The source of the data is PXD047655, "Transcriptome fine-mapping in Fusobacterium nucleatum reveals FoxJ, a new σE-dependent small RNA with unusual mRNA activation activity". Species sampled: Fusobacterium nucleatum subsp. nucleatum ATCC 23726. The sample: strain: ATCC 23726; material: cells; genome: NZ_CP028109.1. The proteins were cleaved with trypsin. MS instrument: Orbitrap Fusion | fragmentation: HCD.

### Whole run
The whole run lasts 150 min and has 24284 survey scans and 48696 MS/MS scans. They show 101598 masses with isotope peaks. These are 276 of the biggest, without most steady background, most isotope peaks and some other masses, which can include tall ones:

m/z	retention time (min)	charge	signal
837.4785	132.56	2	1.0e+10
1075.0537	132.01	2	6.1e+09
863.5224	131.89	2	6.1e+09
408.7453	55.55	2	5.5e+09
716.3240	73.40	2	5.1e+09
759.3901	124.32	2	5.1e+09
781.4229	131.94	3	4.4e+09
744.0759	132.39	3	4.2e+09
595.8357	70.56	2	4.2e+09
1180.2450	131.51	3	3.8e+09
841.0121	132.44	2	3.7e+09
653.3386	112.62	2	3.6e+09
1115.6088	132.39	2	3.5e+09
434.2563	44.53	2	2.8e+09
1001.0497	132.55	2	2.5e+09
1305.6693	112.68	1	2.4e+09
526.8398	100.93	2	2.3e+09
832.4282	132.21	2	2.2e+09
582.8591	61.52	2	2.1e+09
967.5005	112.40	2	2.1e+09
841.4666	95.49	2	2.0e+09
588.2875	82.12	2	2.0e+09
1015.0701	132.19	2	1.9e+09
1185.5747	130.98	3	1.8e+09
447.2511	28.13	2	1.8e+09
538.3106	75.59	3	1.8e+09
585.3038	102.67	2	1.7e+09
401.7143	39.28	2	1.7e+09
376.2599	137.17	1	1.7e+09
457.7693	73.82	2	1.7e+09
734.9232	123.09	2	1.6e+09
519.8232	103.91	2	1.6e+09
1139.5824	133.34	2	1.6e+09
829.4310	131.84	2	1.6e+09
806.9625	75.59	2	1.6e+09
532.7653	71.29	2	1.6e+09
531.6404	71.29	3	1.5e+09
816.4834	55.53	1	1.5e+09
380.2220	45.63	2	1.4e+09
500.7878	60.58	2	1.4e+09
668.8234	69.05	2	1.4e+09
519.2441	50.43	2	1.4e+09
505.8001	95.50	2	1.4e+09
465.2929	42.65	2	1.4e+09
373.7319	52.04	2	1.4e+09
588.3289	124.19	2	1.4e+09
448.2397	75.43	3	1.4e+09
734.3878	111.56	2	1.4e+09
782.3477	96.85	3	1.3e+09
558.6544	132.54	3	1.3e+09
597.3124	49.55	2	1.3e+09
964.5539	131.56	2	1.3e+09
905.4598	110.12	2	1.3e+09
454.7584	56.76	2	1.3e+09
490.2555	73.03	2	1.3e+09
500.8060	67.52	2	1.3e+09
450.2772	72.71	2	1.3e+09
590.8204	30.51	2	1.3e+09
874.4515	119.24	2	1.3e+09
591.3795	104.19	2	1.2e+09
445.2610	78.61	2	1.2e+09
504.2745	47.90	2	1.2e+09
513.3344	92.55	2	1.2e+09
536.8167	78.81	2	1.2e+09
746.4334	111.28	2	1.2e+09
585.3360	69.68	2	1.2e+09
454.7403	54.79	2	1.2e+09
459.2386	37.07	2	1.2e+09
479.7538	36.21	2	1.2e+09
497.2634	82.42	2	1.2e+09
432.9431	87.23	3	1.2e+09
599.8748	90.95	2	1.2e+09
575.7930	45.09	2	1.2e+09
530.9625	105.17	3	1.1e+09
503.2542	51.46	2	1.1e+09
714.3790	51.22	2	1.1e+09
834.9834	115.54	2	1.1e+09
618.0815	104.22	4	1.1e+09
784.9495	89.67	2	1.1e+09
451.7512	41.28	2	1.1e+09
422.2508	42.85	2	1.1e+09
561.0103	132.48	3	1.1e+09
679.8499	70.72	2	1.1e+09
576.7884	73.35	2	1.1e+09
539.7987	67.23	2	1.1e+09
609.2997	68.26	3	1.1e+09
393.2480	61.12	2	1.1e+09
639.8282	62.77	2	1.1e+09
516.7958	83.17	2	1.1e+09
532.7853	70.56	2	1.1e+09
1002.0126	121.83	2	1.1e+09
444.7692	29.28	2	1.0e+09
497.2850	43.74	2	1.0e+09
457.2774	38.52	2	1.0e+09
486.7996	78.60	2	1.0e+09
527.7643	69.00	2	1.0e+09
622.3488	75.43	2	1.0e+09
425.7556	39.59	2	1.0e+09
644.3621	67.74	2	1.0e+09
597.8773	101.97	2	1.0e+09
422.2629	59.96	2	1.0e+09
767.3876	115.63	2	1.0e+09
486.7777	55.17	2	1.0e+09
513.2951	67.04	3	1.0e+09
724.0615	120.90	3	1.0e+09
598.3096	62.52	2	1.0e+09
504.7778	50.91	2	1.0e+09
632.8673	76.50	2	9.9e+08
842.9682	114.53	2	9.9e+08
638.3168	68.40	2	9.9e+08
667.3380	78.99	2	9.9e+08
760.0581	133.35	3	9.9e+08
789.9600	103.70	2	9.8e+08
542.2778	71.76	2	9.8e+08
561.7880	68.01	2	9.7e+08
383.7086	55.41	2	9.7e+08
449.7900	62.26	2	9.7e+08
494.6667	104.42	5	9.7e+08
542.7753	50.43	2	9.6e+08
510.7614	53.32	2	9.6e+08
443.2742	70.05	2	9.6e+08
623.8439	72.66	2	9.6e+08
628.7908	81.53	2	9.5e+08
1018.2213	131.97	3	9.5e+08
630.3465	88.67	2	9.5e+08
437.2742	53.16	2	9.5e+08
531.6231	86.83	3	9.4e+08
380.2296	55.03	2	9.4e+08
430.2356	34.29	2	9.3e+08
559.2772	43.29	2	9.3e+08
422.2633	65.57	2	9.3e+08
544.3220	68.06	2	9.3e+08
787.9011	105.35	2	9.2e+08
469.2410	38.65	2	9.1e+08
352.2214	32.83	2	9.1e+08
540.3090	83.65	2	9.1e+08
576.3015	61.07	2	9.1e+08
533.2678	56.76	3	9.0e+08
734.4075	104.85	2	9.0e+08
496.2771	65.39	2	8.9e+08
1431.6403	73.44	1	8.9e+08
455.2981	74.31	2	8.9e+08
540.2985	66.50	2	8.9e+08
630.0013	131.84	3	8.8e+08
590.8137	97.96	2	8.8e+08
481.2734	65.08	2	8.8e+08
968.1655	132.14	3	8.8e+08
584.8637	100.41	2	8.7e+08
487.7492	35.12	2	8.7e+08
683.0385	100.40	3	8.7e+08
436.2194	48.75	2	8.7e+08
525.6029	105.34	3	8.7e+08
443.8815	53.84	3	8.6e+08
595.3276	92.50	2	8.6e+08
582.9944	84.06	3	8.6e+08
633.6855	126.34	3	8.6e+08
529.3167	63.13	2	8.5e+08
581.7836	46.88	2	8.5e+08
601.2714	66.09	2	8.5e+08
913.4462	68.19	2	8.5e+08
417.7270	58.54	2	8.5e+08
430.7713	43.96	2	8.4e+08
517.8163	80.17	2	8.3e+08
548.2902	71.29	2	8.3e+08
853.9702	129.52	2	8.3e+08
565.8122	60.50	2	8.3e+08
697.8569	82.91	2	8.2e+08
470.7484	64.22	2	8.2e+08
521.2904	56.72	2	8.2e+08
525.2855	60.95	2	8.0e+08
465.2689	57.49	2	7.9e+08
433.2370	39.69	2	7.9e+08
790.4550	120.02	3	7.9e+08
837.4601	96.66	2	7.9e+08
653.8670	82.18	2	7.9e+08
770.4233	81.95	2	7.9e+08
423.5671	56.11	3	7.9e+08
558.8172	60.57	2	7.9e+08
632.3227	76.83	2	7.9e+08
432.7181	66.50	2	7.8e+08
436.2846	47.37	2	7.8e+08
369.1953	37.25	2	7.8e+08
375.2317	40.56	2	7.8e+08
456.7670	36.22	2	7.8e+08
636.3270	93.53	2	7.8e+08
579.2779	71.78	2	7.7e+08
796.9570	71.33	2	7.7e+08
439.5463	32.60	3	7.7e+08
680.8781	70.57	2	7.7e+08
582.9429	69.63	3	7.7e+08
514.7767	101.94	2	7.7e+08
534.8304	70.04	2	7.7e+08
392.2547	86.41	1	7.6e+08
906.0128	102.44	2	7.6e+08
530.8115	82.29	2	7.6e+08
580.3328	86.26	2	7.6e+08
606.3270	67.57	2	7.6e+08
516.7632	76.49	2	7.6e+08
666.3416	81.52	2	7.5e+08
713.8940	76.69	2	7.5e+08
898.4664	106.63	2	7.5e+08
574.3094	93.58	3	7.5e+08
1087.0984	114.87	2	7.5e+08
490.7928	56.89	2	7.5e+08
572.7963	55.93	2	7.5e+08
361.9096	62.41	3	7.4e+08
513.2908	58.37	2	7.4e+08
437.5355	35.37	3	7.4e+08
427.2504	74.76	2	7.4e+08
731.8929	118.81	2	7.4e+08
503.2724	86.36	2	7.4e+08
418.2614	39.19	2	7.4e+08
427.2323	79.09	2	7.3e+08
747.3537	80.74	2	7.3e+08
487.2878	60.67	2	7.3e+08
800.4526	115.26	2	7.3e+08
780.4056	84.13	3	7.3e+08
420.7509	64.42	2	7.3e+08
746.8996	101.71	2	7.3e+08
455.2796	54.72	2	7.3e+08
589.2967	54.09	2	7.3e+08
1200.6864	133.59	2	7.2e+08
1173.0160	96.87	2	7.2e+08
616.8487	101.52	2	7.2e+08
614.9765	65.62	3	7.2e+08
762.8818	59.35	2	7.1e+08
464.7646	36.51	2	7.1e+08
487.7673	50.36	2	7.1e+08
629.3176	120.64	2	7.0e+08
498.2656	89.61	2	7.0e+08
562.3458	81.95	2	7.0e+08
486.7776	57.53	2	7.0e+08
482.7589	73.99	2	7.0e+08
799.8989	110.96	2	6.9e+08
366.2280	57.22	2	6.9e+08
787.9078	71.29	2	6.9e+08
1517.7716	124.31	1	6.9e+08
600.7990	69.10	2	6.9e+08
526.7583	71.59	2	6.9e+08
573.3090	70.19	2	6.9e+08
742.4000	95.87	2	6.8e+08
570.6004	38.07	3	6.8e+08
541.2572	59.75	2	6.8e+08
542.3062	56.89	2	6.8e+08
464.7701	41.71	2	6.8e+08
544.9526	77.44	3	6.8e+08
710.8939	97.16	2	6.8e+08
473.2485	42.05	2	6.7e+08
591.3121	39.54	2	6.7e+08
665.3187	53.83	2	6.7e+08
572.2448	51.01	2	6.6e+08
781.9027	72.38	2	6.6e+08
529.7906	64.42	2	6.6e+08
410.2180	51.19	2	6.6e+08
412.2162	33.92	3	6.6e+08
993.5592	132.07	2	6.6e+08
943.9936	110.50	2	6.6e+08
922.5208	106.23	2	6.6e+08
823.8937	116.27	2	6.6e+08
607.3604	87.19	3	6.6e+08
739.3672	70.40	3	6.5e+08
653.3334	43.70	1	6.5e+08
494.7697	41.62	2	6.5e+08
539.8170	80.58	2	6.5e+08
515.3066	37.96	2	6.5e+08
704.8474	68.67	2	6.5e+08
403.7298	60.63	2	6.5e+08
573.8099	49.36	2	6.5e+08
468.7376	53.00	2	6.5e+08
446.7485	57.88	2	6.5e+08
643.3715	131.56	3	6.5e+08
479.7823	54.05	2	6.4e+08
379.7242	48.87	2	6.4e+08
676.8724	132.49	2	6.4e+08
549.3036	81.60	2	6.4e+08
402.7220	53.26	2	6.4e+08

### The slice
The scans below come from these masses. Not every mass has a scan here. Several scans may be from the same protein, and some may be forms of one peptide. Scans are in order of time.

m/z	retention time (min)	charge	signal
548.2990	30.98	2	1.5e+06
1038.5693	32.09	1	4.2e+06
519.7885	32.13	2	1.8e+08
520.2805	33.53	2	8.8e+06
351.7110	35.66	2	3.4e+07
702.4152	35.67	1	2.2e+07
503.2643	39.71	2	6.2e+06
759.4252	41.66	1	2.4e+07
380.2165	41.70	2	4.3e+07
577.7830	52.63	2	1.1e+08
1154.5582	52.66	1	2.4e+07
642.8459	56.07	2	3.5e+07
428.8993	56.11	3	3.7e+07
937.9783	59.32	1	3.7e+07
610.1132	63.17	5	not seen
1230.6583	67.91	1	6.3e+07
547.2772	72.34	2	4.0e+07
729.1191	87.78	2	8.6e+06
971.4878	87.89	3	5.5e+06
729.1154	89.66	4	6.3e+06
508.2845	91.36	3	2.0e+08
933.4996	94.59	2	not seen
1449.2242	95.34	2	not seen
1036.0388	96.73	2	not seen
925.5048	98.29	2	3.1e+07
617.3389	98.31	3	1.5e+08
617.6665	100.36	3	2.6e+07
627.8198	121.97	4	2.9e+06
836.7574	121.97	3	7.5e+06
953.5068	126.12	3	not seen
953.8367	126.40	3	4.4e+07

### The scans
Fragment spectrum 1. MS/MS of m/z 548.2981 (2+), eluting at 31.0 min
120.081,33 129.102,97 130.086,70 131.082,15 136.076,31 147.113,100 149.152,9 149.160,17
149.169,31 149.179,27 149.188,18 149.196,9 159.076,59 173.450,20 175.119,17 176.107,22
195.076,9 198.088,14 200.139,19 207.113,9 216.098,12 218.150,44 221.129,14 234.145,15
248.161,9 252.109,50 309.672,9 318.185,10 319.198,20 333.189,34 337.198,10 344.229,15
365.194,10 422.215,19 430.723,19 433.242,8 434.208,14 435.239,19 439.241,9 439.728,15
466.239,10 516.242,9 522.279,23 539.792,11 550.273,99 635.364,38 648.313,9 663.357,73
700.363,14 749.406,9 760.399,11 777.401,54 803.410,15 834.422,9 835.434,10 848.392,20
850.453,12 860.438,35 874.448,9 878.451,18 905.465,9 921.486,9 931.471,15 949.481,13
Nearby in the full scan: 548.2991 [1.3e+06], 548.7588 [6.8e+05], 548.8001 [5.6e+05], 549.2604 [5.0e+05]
Sequences that fit:
  GH[+57.0215]LGQINTAK 0.45
  [+57.0215]-GHLGQINTAK 0.30
The peaks do not settle the modification site.
Source protein: Histidine ammonia-lyase 1 (hutH1, Q8RFC2), if the peptide is right
Peak identities (top candidate):
mz,ion
129.102,y1-H2O
130.086,y1-NH3
147.113,y1
198.088,int NT-H2O
200.139,y2-H2O
216.098,int NT
218.150,y2
252.109,b2
319.198,y3
337.198,a3
365.194,b3
422.215,b4
430.723,b8-H2O++
433.242,y4
439.728,b8++
466.239,b9-H2O++
522.279,a5
539.792,precursor-NH3++
550.273,b5
635.364,a6
663.357,b6
749.406,a7
777.401,b7
850.453,a8
860.438,b8-H2O
878.451,b8
921.486,a9
931.471,b9-H2O
949.481,b9

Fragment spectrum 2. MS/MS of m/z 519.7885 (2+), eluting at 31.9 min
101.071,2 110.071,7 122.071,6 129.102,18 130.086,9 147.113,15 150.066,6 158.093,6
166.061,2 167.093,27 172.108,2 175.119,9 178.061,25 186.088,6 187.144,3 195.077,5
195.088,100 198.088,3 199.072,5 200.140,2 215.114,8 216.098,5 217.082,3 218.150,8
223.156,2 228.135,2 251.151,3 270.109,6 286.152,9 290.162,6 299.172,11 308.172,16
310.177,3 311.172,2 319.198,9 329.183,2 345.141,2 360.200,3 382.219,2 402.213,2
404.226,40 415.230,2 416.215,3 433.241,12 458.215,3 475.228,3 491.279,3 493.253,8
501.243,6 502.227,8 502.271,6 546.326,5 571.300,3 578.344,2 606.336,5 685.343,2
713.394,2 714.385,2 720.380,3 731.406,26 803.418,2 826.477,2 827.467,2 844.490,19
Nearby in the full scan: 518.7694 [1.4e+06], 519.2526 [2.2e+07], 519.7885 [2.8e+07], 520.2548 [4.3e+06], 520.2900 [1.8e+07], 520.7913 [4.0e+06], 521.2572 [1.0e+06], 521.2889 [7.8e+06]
Sequences that fit:
  GHLGQINTAK 0.99
Source protein: Histidine ammonia-lyase 1 (hutH1, Q8RFC2)
Peak identities:
mz,ion
101.071,immonium Q
110.071,immonium H
129.102,y1-H2O
130.086,y1-NH3
147.113,y1
158.093,int GQ-CO
167.093,a2
186.088,int GQ
195.088,b2
198.088,int NT-H2O
200.140,y2-H2O
216.098,int NT
218.150,y2
223.156,int HL-CO
228.135,int IN
251.151,int HL
290.162,b3-H2O
299.172,int LGQ
308.172,b3
319.198,y3
329.183,y6-NH3++
402.213,b8-H2O++
415.230,y4-H2O
416.215,y4-NH3
433.241,y4
491.279,y9++
493.253,b5
546.326,y5
578.344,a6
606.336,b6
713.394,y7-H2O
714.385,y7-NH3
720.380,b7
731.406,y7
803.418,b8-H2O
826.477,y8-H2O
827.467,y8-NH3
844.490,y8

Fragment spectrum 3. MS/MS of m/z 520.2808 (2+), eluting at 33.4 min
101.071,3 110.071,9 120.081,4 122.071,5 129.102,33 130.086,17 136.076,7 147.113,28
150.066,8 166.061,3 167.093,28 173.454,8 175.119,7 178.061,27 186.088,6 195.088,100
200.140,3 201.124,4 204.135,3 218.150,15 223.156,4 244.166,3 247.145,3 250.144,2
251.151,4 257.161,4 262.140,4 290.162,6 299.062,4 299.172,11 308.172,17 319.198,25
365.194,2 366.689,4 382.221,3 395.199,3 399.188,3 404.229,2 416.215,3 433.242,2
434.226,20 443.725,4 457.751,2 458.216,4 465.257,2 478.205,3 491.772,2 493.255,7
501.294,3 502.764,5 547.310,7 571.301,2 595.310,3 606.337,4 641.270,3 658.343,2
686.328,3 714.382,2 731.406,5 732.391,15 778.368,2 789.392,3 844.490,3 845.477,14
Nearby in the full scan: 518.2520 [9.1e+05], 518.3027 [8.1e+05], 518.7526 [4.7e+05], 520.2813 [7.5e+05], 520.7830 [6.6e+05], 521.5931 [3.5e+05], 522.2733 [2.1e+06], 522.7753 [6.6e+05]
Compared with scan 2, this peptide measures about 0.98 Da heavier. Recurring here: that scan's b2, b3, b5, b6, y1, y2 and y3. Moved by the same mass, divided by the ion's charge: scan 2's y4 to 434.226, y5 to 547.310, y7 to 732.391, y8 to 845.477, y9++ to 491.772.
Sequences that fit:
  GHLGQIN[+0.9840]TAK 0.99
Source protein: Histidine ammonia-lyase 1 (hutH1, Q8RFC2)
Peak identities:
mz,ion
101.071,immonium Q
110.071,immonium H
129.102,y1-H2O
130.086,y1-NH3
147.113,y1
167.093,a2
186.088,int GQ
195.088,b2
200.140,y2-H2O
201.124,y2-NH3
218.150,y2
223.156,int HL-CO
251.151,int HL
290.162,b3-H2O
299.172,int LGQ
308.172,b3
319.198,y3
365.194,b4
416.215,y4-H2O
434.226,y4
465.257,a5
491.772,y9++
493.255,b5
547.310,y5
606.337,b6
658.343,y6-NH3
714.382,y7-H2O
732.391,y7
845.477,y8

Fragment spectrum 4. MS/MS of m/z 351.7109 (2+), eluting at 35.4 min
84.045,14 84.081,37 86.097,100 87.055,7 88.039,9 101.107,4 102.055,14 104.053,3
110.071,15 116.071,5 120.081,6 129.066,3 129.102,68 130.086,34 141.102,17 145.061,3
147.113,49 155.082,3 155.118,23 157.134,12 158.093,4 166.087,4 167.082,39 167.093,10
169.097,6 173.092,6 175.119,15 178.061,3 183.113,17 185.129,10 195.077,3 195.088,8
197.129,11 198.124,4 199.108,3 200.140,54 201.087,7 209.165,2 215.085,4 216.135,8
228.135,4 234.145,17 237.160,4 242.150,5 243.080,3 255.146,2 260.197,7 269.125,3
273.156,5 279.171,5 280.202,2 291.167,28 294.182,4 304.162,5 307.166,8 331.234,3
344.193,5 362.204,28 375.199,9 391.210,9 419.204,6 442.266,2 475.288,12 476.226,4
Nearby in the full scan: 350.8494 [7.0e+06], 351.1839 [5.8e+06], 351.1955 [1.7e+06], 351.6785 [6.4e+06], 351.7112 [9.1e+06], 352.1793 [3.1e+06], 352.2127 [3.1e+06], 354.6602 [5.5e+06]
Sequences that fit:
  NILAGSK 0.85
Source protein: Histidine ammonia-lyase 1 (hutH1, Q8RFC2)
Peak identities:
mz,ion
84.081,immonium K-NH3
86.097,immonium L/I
87.055,a1
101.107,immonium K
129.066,int AG
129.102,y1-H2O
130.086,y1-NH3
145.061,int GS
147.113,y1
157.134,int LA-CO
173.092,y4-NH3++
185.129,int LA
200.140,a2
216.135,y2-H2O
228.135,b2
234.145,y2
242.150,int LAG
273.156,y3-H2O
291.167,y3
344.193,y4-H2O
362.204,y4
475.288,y5

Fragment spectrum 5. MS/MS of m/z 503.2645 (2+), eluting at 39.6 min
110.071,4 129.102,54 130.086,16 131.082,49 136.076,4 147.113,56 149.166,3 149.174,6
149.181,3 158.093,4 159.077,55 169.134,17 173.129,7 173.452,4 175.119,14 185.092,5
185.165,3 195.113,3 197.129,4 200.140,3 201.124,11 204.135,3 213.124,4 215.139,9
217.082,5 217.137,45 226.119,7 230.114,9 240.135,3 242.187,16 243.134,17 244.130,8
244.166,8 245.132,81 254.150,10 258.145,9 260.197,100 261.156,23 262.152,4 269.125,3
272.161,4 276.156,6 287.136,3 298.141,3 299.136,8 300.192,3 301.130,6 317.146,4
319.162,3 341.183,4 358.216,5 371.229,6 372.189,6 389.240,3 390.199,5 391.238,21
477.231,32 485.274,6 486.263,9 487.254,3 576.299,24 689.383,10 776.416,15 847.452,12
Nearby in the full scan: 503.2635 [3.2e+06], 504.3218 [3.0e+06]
Sequences that fit:
  SAASLVSENK 0.99
Source protein: Histidine ammonia-lyase 1 (hutH1, Q8RFC2)
Peak identities:
mz,ion
129.102,y1-H2O
130.086,y1-NH3
131.082,a2
147.113,y1
159.077,b2
230.114,b3
244.130,y2-NH3
254.150,int ASL-H2O
261.156,y2
272.161,int ASL
299.136,b4-H2O
300.192,int SLV
317.146,b4
371.229,int ASLV
372.189,y3-H2O
390.199,y3
477.231,y4
576.299,y5
689.383,y6
776.416,y7
847.452,y8

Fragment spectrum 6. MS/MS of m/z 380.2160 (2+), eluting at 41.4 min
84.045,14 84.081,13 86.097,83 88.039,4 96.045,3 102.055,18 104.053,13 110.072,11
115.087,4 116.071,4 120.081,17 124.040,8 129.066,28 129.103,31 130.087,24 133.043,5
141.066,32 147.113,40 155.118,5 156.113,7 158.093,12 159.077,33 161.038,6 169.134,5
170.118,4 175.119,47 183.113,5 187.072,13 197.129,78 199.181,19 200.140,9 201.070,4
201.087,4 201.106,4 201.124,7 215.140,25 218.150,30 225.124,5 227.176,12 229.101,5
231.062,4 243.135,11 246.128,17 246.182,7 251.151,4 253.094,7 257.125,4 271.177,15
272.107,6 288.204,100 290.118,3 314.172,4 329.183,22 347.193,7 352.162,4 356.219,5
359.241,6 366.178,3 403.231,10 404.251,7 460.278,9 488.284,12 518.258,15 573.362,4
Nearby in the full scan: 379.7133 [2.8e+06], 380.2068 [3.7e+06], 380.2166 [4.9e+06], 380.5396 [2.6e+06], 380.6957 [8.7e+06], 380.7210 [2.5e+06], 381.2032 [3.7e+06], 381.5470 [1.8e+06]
Sequences that fit:
  GELLEAK 0.99
Source protein: Histidine ammonia-lyase 1 (hutH1, Q8RFC2)
Peak identities:
mz,ion
84.045,immonium E-H2O
84.081,immonium K-NH3
86.097,immonium L/I
102.055,immonium E
129.103,y1-H2O
130.087,y1-NH3
147.113,y1
159.077,a2
187.072,b2
200.140,y2-H2O
201.124,y2-NH3
218.150,y2
314.172,int LEA
329.183,y3-H2O
347.193,y3
356.219,int ELL
460.278,y4
573.362,y5

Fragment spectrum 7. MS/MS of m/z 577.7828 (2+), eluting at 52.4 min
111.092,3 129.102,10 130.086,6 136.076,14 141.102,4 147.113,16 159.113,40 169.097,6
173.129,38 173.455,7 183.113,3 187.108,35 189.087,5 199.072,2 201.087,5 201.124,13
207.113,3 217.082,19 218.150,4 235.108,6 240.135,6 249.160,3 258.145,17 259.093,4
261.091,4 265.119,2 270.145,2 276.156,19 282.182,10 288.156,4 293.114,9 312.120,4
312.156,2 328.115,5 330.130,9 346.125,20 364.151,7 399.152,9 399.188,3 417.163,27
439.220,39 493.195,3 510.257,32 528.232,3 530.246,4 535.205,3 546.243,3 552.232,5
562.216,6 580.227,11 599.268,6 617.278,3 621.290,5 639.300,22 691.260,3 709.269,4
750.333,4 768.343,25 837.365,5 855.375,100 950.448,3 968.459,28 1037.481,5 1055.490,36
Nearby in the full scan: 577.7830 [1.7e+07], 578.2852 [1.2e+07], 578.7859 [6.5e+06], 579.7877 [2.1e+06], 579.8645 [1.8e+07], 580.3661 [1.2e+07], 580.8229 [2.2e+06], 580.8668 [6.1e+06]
Sequences that fit:
  VSISEEAYEK 0.99
Source protein: Histidine ammonia-lyase 1 (hutH1, Q8RFC2)
Peak identities:
mz,ion
129.102,y1-H2O
130.086,y1-NH3
136.076,immonium Y
147.113,y1
159.113,a2
169.097,b2-H2O
173.129,int SI-CO
183.113,int SI-H2O
187.108,b2
189.087,int SE-CO
199.072,int SE-H2O
201.087,int EA
201.124,int SI
207.113,int AY-CO
217.082,int SE
235.108,int AY
258.145,y2-H2O
259.093,int EE
265.119,int YE-CO
270.145,int SIS-H2O
276.156,y2
282.182,b3-H2O
288.156,int SIS
293.114,int YE
312.120,int EEA-H2O
328.115,int SEE-H2O
330.130,int EEA
346.125,int SEE
364.151,int EAY
417.163,int SEEA
439.220,y3
493.195,int EEAY
510.257,y4
621.290,y5-H2O
639.300,y5
750.333,y6-H2O
768.343,y6
837.365,y7-H2O
855.375,y7
950.448,y8-H2O
968.459,y8
1037.481,y9-H2O
1055.490,y9

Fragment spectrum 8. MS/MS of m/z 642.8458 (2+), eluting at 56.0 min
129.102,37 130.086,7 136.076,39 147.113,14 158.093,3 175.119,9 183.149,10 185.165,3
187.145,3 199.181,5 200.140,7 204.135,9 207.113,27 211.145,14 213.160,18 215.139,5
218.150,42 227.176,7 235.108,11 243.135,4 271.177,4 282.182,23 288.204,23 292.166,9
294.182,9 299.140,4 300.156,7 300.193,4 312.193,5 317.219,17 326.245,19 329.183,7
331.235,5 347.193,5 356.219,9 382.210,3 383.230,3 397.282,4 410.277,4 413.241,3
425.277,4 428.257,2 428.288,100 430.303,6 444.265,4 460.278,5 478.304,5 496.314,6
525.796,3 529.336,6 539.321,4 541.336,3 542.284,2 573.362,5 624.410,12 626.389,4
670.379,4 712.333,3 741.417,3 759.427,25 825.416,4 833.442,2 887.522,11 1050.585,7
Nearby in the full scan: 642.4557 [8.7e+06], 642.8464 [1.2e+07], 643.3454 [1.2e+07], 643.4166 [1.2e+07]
Compared with scan 6, the neutral mass is about 525.26 Da heavier. Recurring here: scan 6's y1, y2, y3, y4 and y5. Shifted by that mass: that scan's b2 to 712.333 (b6 here).
Sequences that fit:
  AYYKGELLEAK 0.99
Source protein: Histidine ammonia-lyase 1 (hutH1, Q8RFC2)
Peak identities:
mz,ion
129.102,y1-H2O
130.086,y1-NH3
136.076,immonium Y
147.113,y1
200.140,y2-H2O
207.113,a2
218.150,y2
235.108,b2
300.156,int GEL
329.183,y3-H2O
347.193,y3
356.219,int ELL
413.241,int GELL
444.265,y8++
460.278,y4
525.796,y9++
573.362,y5
712.333,b6
741.417,y7-H2O
759.427,y7
825.416,b7
887.522,y8
1050.585,y9

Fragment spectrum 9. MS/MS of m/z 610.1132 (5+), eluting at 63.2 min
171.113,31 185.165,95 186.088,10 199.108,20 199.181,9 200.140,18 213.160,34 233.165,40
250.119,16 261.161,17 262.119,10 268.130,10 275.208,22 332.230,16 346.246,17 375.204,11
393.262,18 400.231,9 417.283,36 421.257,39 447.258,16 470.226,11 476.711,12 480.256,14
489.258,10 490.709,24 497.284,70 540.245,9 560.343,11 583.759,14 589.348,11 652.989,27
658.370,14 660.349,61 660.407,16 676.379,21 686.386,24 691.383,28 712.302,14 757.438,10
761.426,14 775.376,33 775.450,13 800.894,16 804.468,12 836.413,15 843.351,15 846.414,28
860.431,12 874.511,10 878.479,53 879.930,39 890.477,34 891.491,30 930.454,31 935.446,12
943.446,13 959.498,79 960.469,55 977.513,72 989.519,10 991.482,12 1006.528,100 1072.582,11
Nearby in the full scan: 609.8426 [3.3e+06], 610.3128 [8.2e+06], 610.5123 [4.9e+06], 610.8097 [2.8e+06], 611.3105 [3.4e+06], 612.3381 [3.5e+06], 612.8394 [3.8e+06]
Sequences that fit:
  VLAHPASVDSIPTSANQEDHVSMGSVAAKK 0.99
Source protein: Histidine ammonia-lyase 1 (hutH1, Q8RFC2)
Peak identities:
mz,ion
171.113,int VA
185.165,a2
186.088,int AN
199.108,int PT
200.140,int AK
213.160,b2
275.208,y2
346.246,y3
393.262,a4
417.283,y4
421.257,b4
470.226,int PASVD
480.256,b10-H2O++
489.258,b10++
589.348,b6
652.989,y19+++
658.370,b7-H2O
660.407,y7
676.379,b7
757.438,b8-H2O
775.450,b8
800.894,y15++
836.413,y16++
878.479,y9
879.930,y17++
890.477,b9
930.454,y18++
959.498,b10-H2O
977.513,b10
1072.582,b11-H2O
Likely co-fragmented peptide: LFNADYPPQR/2 at m/z 610.81, with b2 261.161, b3 375.204, y3 400.231, y4 497.284, y5 660.349, y6 775.376, y7 846.414

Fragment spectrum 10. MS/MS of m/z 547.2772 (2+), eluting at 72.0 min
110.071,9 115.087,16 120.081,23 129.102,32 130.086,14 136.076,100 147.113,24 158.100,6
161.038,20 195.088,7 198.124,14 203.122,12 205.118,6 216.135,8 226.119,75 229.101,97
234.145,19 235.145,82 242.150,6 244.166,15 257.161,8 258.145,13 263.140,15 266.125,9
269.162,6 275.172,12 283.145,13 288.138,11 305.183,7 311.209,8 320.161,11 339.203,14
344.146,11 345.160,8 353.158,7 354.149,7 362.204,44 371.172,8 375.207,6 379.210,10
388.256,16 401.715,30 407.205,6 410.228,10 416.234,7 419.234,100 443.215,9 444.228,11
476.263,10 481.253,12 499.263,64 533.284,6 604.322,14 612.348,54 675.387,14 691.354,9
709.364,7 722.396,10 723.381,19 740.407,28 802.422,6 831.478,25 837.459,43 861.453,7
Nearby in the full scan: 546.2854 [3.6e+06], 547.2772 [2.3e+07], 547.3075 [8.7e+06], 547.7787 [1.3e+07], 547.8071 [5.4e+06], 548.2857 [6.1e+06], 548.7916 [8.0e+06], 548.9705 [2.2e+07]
Sequences that fit:
  C[+39.9949]IPQIHGASK 0.75
Source protein: Histidine ammonia-lyase 1 (hutH1, Q8RFC2), if the peptide is right
Peak identities:
mz,ion
110.071,immonium H
129.102,y1-H2O
130.086,y1-NH3
147.113,y1
195.088,int HG
198.124,int PQ-CO
216.135,y2-H2O
226.119,int PQ
229.101,a2
234.145,y2
242.150,int QI
266.125,int HGA
305.183,y3
339.203,int IPQ
353.158,int HGAS
354.149,b3
362.204,y4
379.210,int QIH
410.228,y8-H2O++
419.234,y8++
476.263,int PQIH
481.253,y5-H2O
499.263,y5
533.284,int PQIHG
604.322,int PQIHGA
612.348,y6
722.396,y7-H2O
723.381,y7-NH3
740.407,y7
837.459,y8

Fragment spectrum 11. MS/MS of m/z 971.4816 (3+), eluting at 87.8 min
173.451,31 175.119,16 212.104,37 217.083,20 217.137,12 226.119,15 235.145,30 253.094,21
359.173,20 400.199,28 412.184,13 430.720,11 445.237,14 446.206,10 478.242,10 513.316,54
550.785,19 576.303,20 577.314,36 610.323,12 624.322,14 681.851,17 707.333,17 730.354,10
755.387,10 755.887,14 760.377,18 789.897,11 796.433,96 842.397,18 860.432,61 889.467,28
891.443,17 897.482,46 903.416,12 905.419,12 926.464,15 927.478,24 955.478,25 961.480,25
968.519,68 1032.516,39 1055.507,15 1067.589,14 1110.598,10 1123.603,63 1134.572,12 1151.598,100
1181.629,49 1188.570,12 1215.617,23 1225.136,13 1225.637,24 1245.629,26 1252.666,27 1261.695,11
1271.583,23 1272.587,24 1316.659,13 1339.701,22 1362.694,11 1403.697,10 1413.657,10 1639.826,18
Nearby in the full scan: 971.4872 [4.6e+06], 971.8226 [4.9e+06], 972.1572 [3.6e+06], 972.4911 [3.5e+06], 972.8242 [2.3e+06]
Sequences that fit:
  YVHDNGRLPVPNFSAGGVATPADAALM[+15.9949]R 0.90
Source protein: Pyridoxal 5'-phosphate synthase subunit PdxS (pdxS, Q8RDP7)
Peak identities:
mz,ion
175.119,y1
235.145,a2
359.173,int PNF
400.199,b3
430.720,y8++
446.206,int PNFS
478.242,b8++
513.316,y5-CH4SO
576.303,b10++
577.314,y5
681.851,b12++
755.387,b13++
755.887,b13++ iso1
789.897,b14-H2O++
796.433,y8-CH4SO
842.397,b7
860.432,y8
891.443,b17++
897.482,y9-CH4SO
927.478,a8
955.478,b8
961.480,y9
968.519,y10-CH4SO
1032.516,y10
1067.589,y11-CH4SO
1123.603,a10
1134.572,b10-NH3
1151.598,b10
1181.629,y13-CH4SO
1245.629,y13
1252.666,y14-CH4SO
1316.659,y14
1339.701,y15-CH4SO
1362.694,b12
1403.697,y15

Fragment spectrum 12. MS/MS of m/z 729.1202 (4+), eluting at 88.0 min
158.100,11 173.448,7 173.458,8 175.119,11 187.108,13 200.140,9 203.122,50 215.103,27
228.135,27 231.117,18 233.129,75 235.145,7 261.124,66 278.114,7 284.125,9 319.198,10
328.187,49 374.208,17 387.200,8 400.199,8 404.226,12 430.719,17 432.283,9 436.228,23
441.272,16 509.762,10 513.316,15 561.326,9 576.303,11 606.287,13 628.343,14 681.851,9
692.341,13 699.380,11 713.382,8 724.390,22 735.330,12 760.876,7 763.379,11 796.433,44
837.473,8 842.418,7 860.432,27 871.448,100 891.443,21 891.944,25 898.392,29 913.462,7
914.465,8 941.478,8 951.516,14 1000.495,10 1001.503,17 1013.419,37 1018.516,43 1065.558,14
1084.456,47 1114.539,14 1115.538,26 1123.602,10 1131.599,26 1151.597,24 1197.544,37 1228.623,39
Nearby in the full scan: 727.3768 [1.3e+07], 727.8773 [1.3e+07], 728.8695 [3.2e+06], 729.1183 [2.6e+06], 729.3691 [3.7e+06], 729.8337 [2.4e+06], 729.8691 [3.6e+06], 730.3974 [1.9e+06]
Sequences that fit:
  YVHDNGRLPVPNFSAGGVATPADAALM[+15.9949]R with an M+1 precursor 0.90
Source protein: Pyridoxal 5'-phosphate synthase subunit PdxS (pdxS, Q8RDP7)
Peak identities:
mz,ion
175.119,y1
228.135,int GVA
235.145,a2
284.125,int PAD
400.199,b3
430.719,y8++
513.316,y5-CH4SO
576.303,b10++
628.343,y6-CH4SO
681.851,b12++
692.341,y6
699.380,y7-CH4SO
763.379,y7
796.433,y8-CH4SO
842.418,y8-H2O
860.432,y8
891.443,b17++
891.944,b17++ iso1
1123.602,a10
1151.597,b10

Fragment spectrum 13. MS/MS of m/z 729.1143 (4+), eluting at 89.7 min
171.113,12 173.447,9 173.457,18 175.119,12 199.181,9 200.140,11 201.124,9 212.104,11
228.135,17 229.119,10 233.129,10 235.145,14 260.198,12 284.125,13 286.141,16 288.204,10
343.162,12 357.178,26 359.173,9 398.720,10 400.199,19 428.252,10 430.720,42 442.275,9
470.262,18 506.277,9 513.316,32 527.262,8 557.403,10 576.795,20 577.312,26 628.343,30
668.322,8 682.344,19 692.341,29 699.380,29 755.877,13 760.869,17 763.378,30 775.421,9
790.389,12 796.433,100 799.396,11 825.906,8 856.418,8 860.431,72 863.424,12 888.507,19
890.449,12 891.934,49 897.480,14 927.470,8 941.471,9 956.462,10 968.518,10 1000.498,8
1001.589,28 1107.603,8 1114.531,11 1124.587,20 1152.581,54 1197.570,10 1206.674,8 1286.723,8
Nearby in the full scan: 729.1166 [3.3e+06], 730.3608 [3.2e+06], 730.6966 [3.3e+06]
Against scan 11, this peptide measures about 1.01 Da heavier. The peaks in common include scan 11's b3, y1, y5, y8 and y8++. Shifted by that mass, divided by the ion's charge: that scan's b8 to 956.462, b10 to 1152.581, b10++ to 576.795, b12++ to 682.344, b13++ to 755.877.
Sequences that fit:
  YVHDN[+0.9840]GRLPVPNFSAGGVATPADAALM[+15.9949]R 0.90
Source protein: Pyridoxal 5'-phosphate synthase subunit PdxS (pdxS, Q8RDP7)
Peak identities:
mz,ion
171.113,int VA
175.119,y1
212.104,int PN
228.135,int GVA
235.145,a2
284.125,int PAD
359.173,int PNF
398.720,y8-CH4SO++
400.199,b3
430.720,y8++
506.277,y4
513.316,y5-CH4SO
527.262,b9++
576.795,b10++
577.312,y5
628.343,y6-CH4SO
682.344,b12++
692.341,y6
699.380,y7-CH4SO
755.877,b13++
763.378,y7
790.389,b14-H2O++
796.433,y8-CH4SO
799.396,b14++
825.906,b15-H2O++
860.431,y8
863.424,b16++
891.934,b17++
897.480,y9-CH4SO
941.471,b18++
956.462,b8
968.518,y10-CH4SO
1124.587,a10
1152.581,b10

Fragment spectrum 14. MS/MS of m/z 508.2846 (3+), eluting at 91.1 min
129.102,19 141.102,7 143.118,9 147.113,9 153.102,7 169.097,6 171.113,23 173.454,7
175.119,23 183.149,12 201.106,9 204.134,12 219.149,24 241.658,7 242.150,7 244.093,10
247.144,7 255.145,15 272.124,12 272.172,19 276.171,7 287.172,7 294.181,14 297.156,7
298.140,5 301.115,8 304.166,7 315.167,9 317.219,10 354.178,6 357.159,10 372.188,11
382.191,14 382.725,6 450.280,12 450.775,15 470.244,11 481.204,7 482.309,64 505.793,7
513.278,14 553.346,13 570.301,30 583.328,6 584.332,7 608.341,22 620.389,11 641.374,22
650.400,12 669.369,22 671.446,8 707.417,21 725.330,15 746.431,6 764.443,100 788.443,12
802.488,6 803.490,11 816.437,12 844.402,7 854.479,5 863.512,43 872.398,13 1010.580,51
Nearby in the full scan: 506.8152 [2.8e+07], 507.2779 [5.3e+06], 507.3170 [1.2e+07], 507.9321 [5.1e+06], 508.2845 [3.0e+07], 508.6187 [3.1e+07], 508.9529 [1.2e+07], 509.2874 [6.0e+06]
Sequences that fit: unknown
Part of the spectrum fits: IPMQLIIGK/2 at m/z 506.82, with y1 147.113, y2 204.134, y3 317.219, b4 470.244, b5 583.328, y6 671.446, y7 802.488

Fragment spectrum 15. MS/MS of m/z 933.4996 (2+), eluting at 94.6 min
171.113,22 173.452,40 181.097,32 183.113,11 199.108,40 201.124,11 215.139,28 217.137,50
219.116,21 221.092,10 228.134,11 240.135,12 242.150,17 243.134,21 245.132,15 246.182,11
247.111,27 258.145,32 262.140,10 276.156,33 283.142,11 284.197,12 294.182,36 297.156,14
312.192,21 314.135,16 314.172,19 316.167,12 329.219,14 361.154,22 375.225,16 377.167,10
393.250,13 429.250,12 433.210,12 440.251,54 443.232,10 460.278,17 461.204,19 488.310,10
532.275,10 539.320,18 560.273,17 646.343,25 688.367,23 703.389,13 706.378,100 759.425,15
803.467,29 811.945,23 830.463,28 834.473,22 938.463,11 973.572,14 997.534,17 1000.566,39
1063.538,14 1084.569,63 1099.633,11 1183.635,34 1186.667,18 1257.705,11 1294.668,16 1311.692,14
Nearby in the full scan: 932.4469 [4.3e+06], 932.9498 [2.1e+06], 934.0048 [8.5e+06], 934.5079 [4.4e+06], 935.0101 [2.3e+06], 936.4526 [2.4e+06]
Sequences that fit:
  M[+15.9949]VNPAINHGLPAFLVEK 0.90
Source protein: a variant or close relative of Histidine ammonia-lyase 1 (hutH1, Q8RFC2)
Peak identities:
mz,ion
183.113,b2-CH4SO
219.116,a2
247.111,b2
258.145,y2-H2O
276.156,y2
297.156,b3-CH4SO
361.154,b3
375.225,y3
488.310,y4
532.275,b10++
803.467,y7
973.572,y9
1063.538,b10

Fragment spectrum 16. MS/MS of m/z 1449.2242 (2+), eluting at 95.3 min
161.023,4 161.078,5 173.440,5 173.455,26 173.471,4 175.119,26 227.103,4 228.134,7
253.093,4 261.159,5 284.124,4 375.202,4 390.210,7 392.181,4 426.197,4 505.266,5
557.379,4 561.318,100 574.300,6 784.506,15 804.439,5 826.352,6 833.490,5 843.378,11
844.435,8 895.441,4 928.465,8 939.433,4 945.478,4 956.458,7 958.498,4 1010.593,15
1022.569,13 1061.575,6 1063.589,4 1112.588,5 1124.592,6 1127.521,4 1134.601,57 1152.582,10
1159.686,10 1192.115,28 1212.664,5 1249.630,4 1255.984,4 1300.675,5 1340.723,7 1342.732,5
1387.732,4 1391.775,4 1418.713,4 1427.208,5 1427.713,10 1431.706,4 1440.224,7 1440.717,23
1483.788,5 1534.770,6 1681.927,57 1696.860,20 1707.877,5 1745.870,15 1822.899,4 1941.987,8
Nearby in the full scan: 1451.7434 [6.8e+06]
Against scan 13, the neutral mass is about 15.99 Da lighter. Shared peaks include scan 13's b8, b10 and y1. Moved by the same mass: scan 13's y5 to 561.318, y8 to 844.435.
Sequences that fit:
  YVHDN[+0.9840]GRLPVPNFSAGGVATPADAALMR 0.90
Source protein: Pyridoxal 5'-phosphate synthase subunit PdxS (pdxS, Q8RDP7)
Peak identities:
mz,ion
175.119,y1
228.134,int GVA
253.093,int HD
284.124,int PAD
426.197,int PADAA
561.318,y5
826.352,b7-NH3
843.378,b7
844.435,y8
928.465,y9-NH3
939.433,b8-NH3
945.478,y9
956.458,b8
1124.592,a10
1134.601,y23++
1152.582,b10
1192.115,y24++
1249.630,b11
1300.675,y14
1440.224,precursor-H2O++
1440.717,precursor-NH3++
1534.770,y16
1745.870,y18
1941.987,y20

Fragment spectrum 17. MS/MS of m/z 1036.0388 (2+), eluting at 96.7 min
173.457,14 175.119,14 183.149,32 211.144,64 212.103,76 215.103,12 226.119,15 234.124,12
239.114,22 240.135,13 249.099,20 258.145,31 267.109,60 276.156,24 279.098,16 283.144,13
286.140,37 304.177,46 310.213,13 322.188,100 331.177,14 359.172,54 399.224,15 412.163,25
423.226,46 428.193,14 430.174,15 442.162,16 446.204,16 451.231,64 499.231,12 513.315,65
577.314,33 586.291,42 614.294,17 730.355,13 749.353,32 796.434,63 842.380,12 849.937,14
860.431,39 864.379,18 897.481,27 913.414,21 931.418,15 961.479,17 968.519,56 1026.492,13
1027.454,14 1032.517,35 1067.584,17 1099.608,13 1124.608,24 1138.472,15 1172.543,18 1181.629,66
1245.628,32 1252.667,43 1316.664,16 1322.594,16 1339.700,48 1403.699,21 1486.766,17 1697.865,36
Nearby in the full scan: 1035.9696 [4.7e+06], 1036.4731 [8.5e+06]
Compared with scan 11, the neutral mass is about 841.36 Da lighter. Recurring here: scan 11's y1, y5, y8, y9, y10, y13, y14 and y15.
Sequences that fit:
  LPVPNFSAGGVATPADAALM[+15.9949]R 0.99
Source protein: Pyridoxal 5'-phosphate synthase subunit PdxS (pdxS, Q8RDP7)
Peak identities:
mz,ion
175.119,y1
183.149,a2
211.144,b2
310.213,b3
513.315,y5-CH4SO
577.314,y5
586.291,y12-NH3++
796.434,y8-CH4SO
860.431,y8
897.481,y9-CH4SO
961.479,y9
968.519,y10-CH4SO
1032.517,y10
1067.584,y11-CH4SO
1124.608,y12-CH4SO
1181.629,y13-CH4SO
1245.628,y13
1252.667,y14-CH4SO
1316.664,y14
1339.700,y15-CH4SO
1403.699,y15
1486.766,y16-CH4SO
1697.865,y18-CH4SO
Likely co-fragmented peptide: AIHEYTESLYDYYFEK/2 at m/z 1035.98, with y2 276.156, b3 322.188, y3 423.226, b4 451.231, b5 614.294, y5 749.353, y6 864.379, b8 931.418, b11 1322.594

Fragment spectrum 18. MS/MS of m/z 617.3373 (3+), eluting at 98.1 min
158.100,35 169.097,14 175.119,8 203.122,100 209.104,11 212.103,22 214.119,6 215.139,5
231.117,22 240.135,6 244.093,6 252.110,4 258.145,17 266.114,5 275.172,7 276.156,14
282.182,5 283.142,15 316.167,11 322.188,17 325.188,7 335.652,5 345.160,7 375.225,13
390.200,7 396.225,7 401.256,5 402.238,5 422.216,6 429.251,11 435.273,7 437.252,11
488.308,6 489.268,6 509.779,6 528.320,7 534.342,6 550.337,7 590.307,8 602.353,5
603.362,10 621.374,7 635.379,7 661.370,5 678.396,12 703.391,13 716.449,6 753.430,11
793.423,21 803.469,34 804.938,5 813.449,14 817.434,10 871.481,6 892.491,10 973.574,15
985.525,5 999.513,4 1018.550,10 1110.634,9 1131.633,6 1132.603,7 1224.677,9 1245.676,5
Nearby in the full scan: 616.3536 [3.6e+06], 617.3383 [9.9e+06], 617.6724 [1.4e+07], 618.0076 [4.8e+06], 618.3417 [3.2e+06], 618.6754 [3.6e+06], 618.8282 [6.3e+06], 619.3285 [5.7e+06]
Relative to scan 15, this peptide measures about 15.99 Da lighter. Shared peaks include scan 15's y2, y3, y4, y7 and y9. Shifted by that mass: scan 15's b2 to 231.117, b3 to 345.160.
Sequences that fit:
  MVNPAINHGLPAFLVEK 0.99
Source protein: a variant or close relative of Histidine ammonia-lyase 1 (hutH1, Q8RFC2)
Peak identities:
mz,ion
203.122,a2
231.117,b2
258.145,y2-H2O
276.156,y2
282.182,int PAI
283.142,int NPA
316.167,int PAF
345.160,b3
375.225,y3
396.225,int NPAI
402.238,y7++
422.216,int INHG
429.251,int LPAF
488.308,y4
489.268,int FLVE
528.320,int PAFLV
590.307,int PAINHG
635.379,y5
753.430,y14++
803.469,y7
973.574,y9
1110.634,y10
1224.677,y11
Likely co-fragmented peptide: FYEENC[+57.0215]LVDQIYVR/3 at m/z 616.63, with y1 175.119, y3 437.252, y4 550.337, y5 678.396, y6 793.423, y7 892.491

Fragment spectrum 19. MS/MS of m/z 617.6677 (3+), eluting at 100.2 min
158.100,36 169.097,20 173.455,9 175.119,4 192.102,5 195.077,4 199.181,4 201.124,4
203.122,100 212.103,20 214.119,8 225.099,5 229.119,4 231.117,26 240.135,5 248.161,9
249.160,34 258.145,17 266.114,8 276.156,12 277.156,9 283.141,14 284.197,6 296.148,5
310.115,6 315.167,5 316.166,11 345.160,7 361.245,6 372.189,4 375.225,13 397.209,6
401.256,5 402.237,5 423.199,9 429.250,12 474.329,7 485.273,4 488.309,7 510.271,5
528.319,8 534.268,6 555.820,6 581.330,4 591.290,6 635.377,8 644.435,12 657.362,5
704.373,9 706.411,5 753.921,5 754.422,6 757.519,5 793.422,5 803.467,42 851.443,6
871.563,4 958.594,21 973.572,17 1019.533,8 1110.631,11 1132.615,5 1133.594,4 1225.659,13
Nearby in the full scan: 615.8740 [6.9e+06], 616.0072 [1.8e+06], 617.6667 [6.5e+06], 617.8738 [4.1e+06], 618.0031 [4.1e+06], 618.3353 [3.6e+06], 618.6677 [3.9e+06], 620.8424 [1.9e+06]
Compared with scan 18, this peptide measures about 0.99 Da heavier. The peaks in common include that scan's y2, y3, y4, y5, y7, y7++, y9 and y10. Moved by the same mass, divided by the ion's charge: scan 18's y11 to 1225.659, y14++ to 753.921.
Sequences that fit:
  MVNPAIN[+0.9840]HGLPAFLVEK 0.98
Source protein: a variant or close relative of Histidine ammonia-lyase 1 (hutH1, Q8RFC2)
Peak identities:
mz,ion
169.097,int PA
201.124,int IN[+0.9840]-CO
203.122,a2
212.103,int NP
214.119,int VN
229.119,int IN[+0.9840]
231.117,b2
258.145,y2-H2O
276.156,y2
283.141,int NPA
310.115,int N[+0.9840]HG
316.166,int PAF
345.160,b3
375.225,y3
397.209,int PAIN[+0.9840]
402.237,y7++
423.199,int IN[+0.9840]HG
429.250,int LPAF
488.309,y4
528.319,int PAFLV
534.268,int PAIN[+0.9840]H
555.820,y10++
591.290,int PAIN[+0.9840]HG
635.377,y5
657.362,int PAFLVE
706.411,y6
753.921,y14++
754.422,y14++ iso1
803.467,y7
973.572,y9
1110.631,y10
1225.659,y11

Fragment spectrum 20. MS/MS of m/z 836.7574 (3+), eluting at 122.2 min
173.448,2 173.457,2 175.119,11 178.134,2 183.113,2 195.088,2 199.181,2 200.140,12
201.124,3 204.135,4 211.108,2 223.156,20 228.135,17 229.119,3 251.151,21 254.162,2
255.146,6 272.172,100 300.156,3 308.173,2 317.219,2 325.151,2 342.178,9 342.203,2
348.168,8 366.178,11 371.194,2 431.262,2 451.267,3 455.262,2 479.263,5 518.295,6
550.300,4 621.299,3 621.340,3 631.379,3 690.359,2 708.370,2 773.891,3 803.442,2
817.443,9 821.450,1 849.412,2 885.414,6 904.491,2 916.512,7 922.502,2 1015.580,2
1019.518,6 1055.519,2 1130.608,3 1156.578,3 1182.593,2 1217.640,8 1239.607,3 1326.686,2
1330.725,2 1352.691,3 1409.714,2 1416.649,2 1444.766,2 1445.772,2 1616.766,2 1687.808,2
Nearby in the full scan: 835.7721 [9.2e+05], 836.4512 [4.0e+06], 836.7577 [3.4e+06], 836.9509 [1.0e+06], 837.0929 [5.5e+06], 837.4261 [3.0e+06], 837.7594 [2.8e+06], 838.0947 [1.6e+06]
Sequences that fit:
  HLDIAASLTMEGLHGIIDAYDPR 0.99
Source protein: Histidine ammonia-lyase 1 (hutH1, Q8RFC2)
Peak identities:
mz,ion
175.119,y1
183.113,int SL-H2O
195.088,int HG
201.124,int SL
223.156,a2
229.119,int LD
251.151,b2
254.162,y2-H2O
255.146,y2-NH3
272.172,y2
300.156,int DIA
308.173,int GLH
342.203,int LDI
348.168,b3-H2O
366.178,b3
371.194,int DIAA
451.267,a4
479.263,b4
550.300,b5
621.299,y5
621.340,b6
690.359,b7-H2O
708.370,b7
773.891,b15++
803.442,b8-H2O
821.450,b8
849.412,y7
904.491,b9-H2O
922.502,b9
1019.518,y9
1156.578,y10
1182.593,b11
1239.607,b12
1326.686,y12
1352.691,b13
1687.808,y15
Likely co-fragmented peptide: NLNISDVVGEISNIGK/2 at m/z 836.45, with y2 204.135, b2 228.135, y3 317.219, b3 342.178, y4 431.262, b4 455.262, y5 518.295, y6 631.379, y8 817.443, y9 916.512, y10 1015.580, y11 1130.608, y12 1217.640, y13 1330.725, y14 1444.766

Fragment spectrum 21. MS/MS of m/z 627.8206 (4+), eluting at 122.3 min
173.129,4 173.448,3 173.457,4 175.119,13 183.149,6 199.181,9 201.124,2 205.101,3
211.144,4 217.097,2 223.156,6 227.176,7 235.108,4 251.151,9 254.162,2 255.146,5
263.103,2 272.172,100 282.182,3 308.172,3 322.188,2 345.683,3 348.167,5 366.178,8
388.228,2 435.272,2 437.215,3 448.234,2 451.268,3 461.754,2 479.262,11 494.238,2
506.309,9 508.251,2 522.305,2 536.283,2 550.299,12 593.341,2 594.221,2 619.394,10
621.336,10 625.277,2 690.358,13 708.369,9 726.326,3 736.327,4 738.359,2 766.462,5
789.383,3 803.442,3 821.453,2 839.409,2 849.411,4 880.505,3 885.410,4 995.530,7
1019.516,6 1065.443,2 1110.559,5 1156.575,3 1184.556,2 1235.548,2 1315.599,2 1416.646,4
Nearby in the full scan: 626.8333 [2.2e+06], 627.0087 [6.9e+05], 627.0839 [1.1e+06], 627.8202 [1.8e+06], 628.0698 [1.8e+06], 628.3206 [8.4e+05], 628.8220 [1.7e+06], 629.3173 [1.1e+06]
The same neutral mass as scan 20, in a different charge state and at about the same time. The peaks in common include scan 20's b6, b7, b8, y1, y2, y7, y9 and y10.
Sequences that fit:
  HLDIAASLTMEGLHGIIDAYDPR 0.99
Source protein: Histidine ammonia-lyase 1 (hutH1, Q8RFC2)
Peak identities:
mz,ion
173.129,int SL-CO
175.119,y1
199.181,int II-CO
201.124,int SL
223.156,a2
227.176,int II
235.108,int AY
251.151,b2
254.162,y2-H2O
255.146,y2-NH3
272.172,y2
308.172,int GLH
345.683,b7-H2O++
348.167,b3-H2O
366.178,b3
437.215,int EGLH
451.268,a4
461.754,b9++
479.262,b4
522.305,a5
550.299,b5
593.341,a6
621.336,b6
690.358,b7-H2O
708.369,b7
736.327,y6
803.442,b8-H2O
821.453,b8
849.411,y7
1019.516,y9
1156.575,y10

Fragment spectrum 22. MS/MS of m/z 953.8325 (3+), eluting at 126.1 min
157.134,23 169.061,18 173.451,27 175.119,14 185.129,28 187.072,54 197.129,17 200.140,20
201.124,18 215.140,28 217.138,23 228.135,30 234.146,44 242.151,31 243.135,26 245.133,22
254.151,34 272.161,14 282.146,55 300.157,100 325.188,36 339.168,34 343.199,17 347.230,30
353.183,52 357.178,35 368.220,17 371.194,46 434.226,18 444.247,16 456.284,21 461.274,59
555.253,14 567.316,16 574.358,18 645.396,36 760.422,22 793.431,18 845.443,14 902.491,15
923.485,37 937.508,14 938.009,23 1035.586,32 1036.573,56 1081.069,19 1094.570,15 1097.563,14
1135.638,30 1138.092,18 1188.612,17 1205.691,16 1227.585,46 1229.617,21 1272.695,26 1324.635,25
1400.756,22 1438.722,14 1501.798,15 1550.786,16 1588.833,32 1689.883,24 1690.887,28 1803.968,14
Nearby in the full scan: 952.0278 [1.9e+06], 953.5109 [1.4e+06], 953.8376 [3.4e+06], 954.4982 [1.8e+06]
Sequences that fit:
  EGLALTN[+0.9840]GTQALTSTGAHVLYDAINLSK 0.80
  EGLALTNGTQ[+0.9840]ALTSTGAHVLYDAINLSK 0.15
The peaks do not settle the modification site.
Source protein: Histidine ammonia-lyase 1 (hutH1, Q8RFC2)
Peak identities (top candidate):
mz,ion
157.134,int LA-CO
169.061,b2-H2O
185.129,int LA
187.072,b2
197.129,int LT-H2O
200.140,int IN-CO
201.124,int LS
215.140,int LT
228.135,int IN
234.146,y2
242.151,int GLA
272.161,a3
282.146,b3-H2O
300.157,b3
343.199,a4
347.230,y3
353.183,b4-H2O
371.194,b4
444.247,y4-NH3
461.274,y4
567.316,b6-H2O
574.358,y5
645.396,y6
760.422,y7
845.443,y16++
923.485,y8
937.508,y18++
938.009,y18++ iso1
1036.573,y9
1135.638,y10
1138.092,y22++
1188.612,y23++
1272.695,y11
1400.756,y13
1501.798,y14
1588.833,y15
1689.883,y16
1690.887,y16 iso1

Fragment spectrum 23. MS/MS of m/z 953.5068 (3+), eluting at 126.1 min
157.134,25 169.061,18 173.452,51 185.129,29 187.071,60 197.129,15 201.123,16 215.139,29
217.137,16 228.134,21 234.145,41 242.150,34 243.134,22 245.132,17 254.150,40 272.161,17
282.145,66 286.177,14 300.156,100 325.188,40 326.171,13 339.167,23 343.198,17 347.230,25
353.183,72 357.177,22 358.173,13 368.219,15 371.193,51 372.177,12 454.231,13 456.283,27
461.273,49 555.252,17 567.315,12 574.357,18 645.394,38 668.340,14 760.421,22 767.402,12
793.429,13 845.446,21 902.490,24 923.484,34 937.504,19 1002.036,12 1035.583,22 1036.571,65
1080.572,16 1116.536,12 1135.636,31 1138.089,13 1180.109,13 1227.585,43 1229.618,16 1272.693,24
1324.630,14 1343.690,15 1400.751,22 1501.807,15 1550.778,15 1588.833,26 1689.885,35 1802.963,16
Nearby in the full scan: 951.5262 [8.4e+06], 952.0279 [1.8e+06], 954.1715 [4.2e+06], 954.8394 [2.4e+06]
Sequences that fit:
  EGLALTNGTQALTSTGAHVLYDAINLSK 0.99
Source protein: Histidine ammonia-lyase 1 (hutH1, Q8RFC2)
Peak identities:
mz,ion
157.134,int LA-CO
169.061,b2-H2O
185.129,int LA
187.071,b2
197.129,int LT-H2O
201.123,int LS
215.139,int LT
228.134,int IN
234.145,y2
242.150,int GLA
272.161,a3
282.145,b3-H2O
286.177,int ALT
300.156,b3
343.198,a4
347.230,y3
353.183,b4-H2O
358.173,int GTQA
371.193,b4
461.273,y4
567.315,b6-H2O
574.357,y5
645.394,y6
760.421,y7
845.446,y16++
923.484,y8
937.504,y18++
1036.571,y9
1080.572,y21++
1135.636,y10
1272.693,y11
1400.751,y13
1501.807,y14
1588.833,y15
1689.885,y16
1802.963,y17

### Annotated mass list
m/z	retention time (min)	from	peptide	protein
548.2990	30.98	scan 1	GH[+57.0215]LGQINTAK (only a guess)	hutH1, if the peptide is right
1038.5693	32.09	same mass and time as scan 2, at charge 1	GHLGQINTAK	hutH1
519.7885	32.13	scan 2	GHLGQINTAK	hutH1
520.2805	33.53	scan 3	GHLGQIN[+0.9840]TAK	hutH1
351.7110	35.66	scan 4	NILAGSK	hutH1
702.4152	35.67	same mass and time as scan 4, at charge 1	NILAGSK	hutH1
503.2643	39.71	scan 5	SAASLVSENK	hutH1
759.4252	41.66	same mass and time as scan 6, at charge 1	GELLEAK	hutH1
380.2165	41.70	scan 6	GELLEAK	hutH1
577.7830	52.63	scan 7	VSISEEAYEK	hutH1
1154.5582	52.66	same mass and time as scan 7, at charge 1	VSISEEAYEK	hutH1
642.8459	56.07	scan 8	AYYKGELLEAK	hutH1
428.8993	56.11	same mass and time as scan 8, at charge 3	AYYKGELLEAK	hutH1
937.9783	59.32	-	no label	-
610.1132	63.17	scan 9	VLAHPASVDSIPTSANQEDHVSMGSVAAKK	hutH1
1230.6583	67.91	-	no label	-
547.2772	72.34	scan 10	C[+39.9949]IPQIHGASK (uncertain)	hutH1, if the peptide is right
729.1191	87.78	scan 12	YVHDNGRLPVPNFSAGGVATPADAALM[+15.9949]R with an M+1 precursor	pdxS
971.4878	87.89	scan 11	YVHDNGRLPVPNFSAGGVATPADAALM[+15.9949]R	pdxS
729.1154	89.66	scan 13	YVHDN[+0.9840]GRLPVPNFSAGGVATPADAALM[+15.9949]R	pdxS
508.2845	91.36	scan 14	no label	-
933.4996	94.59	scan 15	M[+15.9949]VNPAINHGLPAFLVEK	a variant or close relative of hutH1
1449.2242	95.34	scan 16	YVHDN[+0.9840]GRLPVPNFSAGGVATPADAALMR	pdxS
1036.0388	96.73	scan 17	LPVPNFSAGGVATPADAALM[+15.9949]R	pdxS
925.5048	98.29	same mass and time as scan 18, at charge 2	MVNPAINHGLPAFLVEK	a variant or close relative of hutH1
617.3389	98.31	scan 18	MVNPAINHGLPAFLVEK	a variant or close relative of hutH1
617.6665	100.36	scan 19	MVNPAIN[+0.9840]HGLPAFLVEK	a variant or close relative of hutH1
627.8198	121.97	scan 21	HLDIAASLTMEGLHGIIDAYDPR	hutH1
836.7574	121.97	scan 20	HLDIAASLTMEGLHGIIDAYDPR	hutH1
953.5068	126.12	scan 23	EGLALTNGTQALTSTGAHVLYDAINLSK	hutH1
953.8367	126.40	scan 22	EGLALTN[+0.9840]GTQALTSTGAHVLYDAINLSK (site uncertain)	hutH1

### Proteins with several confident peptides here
- Scans 2, 3, 4, 5, 6, 7, 8, 9, 15, 18, 19, 20, 21, 22 and 23: 10 peptides of Histidine ammonia-lyase 1 (hutH1, Q8RFC2) or of its close relatives. Scans 1 and 10 may belong here too.
- Scans 11, 12, 13, 16 and 17: 2 peptides of Pyridoxal 5'-phosphate synthase subunit PdxS (pdxS, Q8RDP7). These scans cover residues 186-213 of its 280 residues.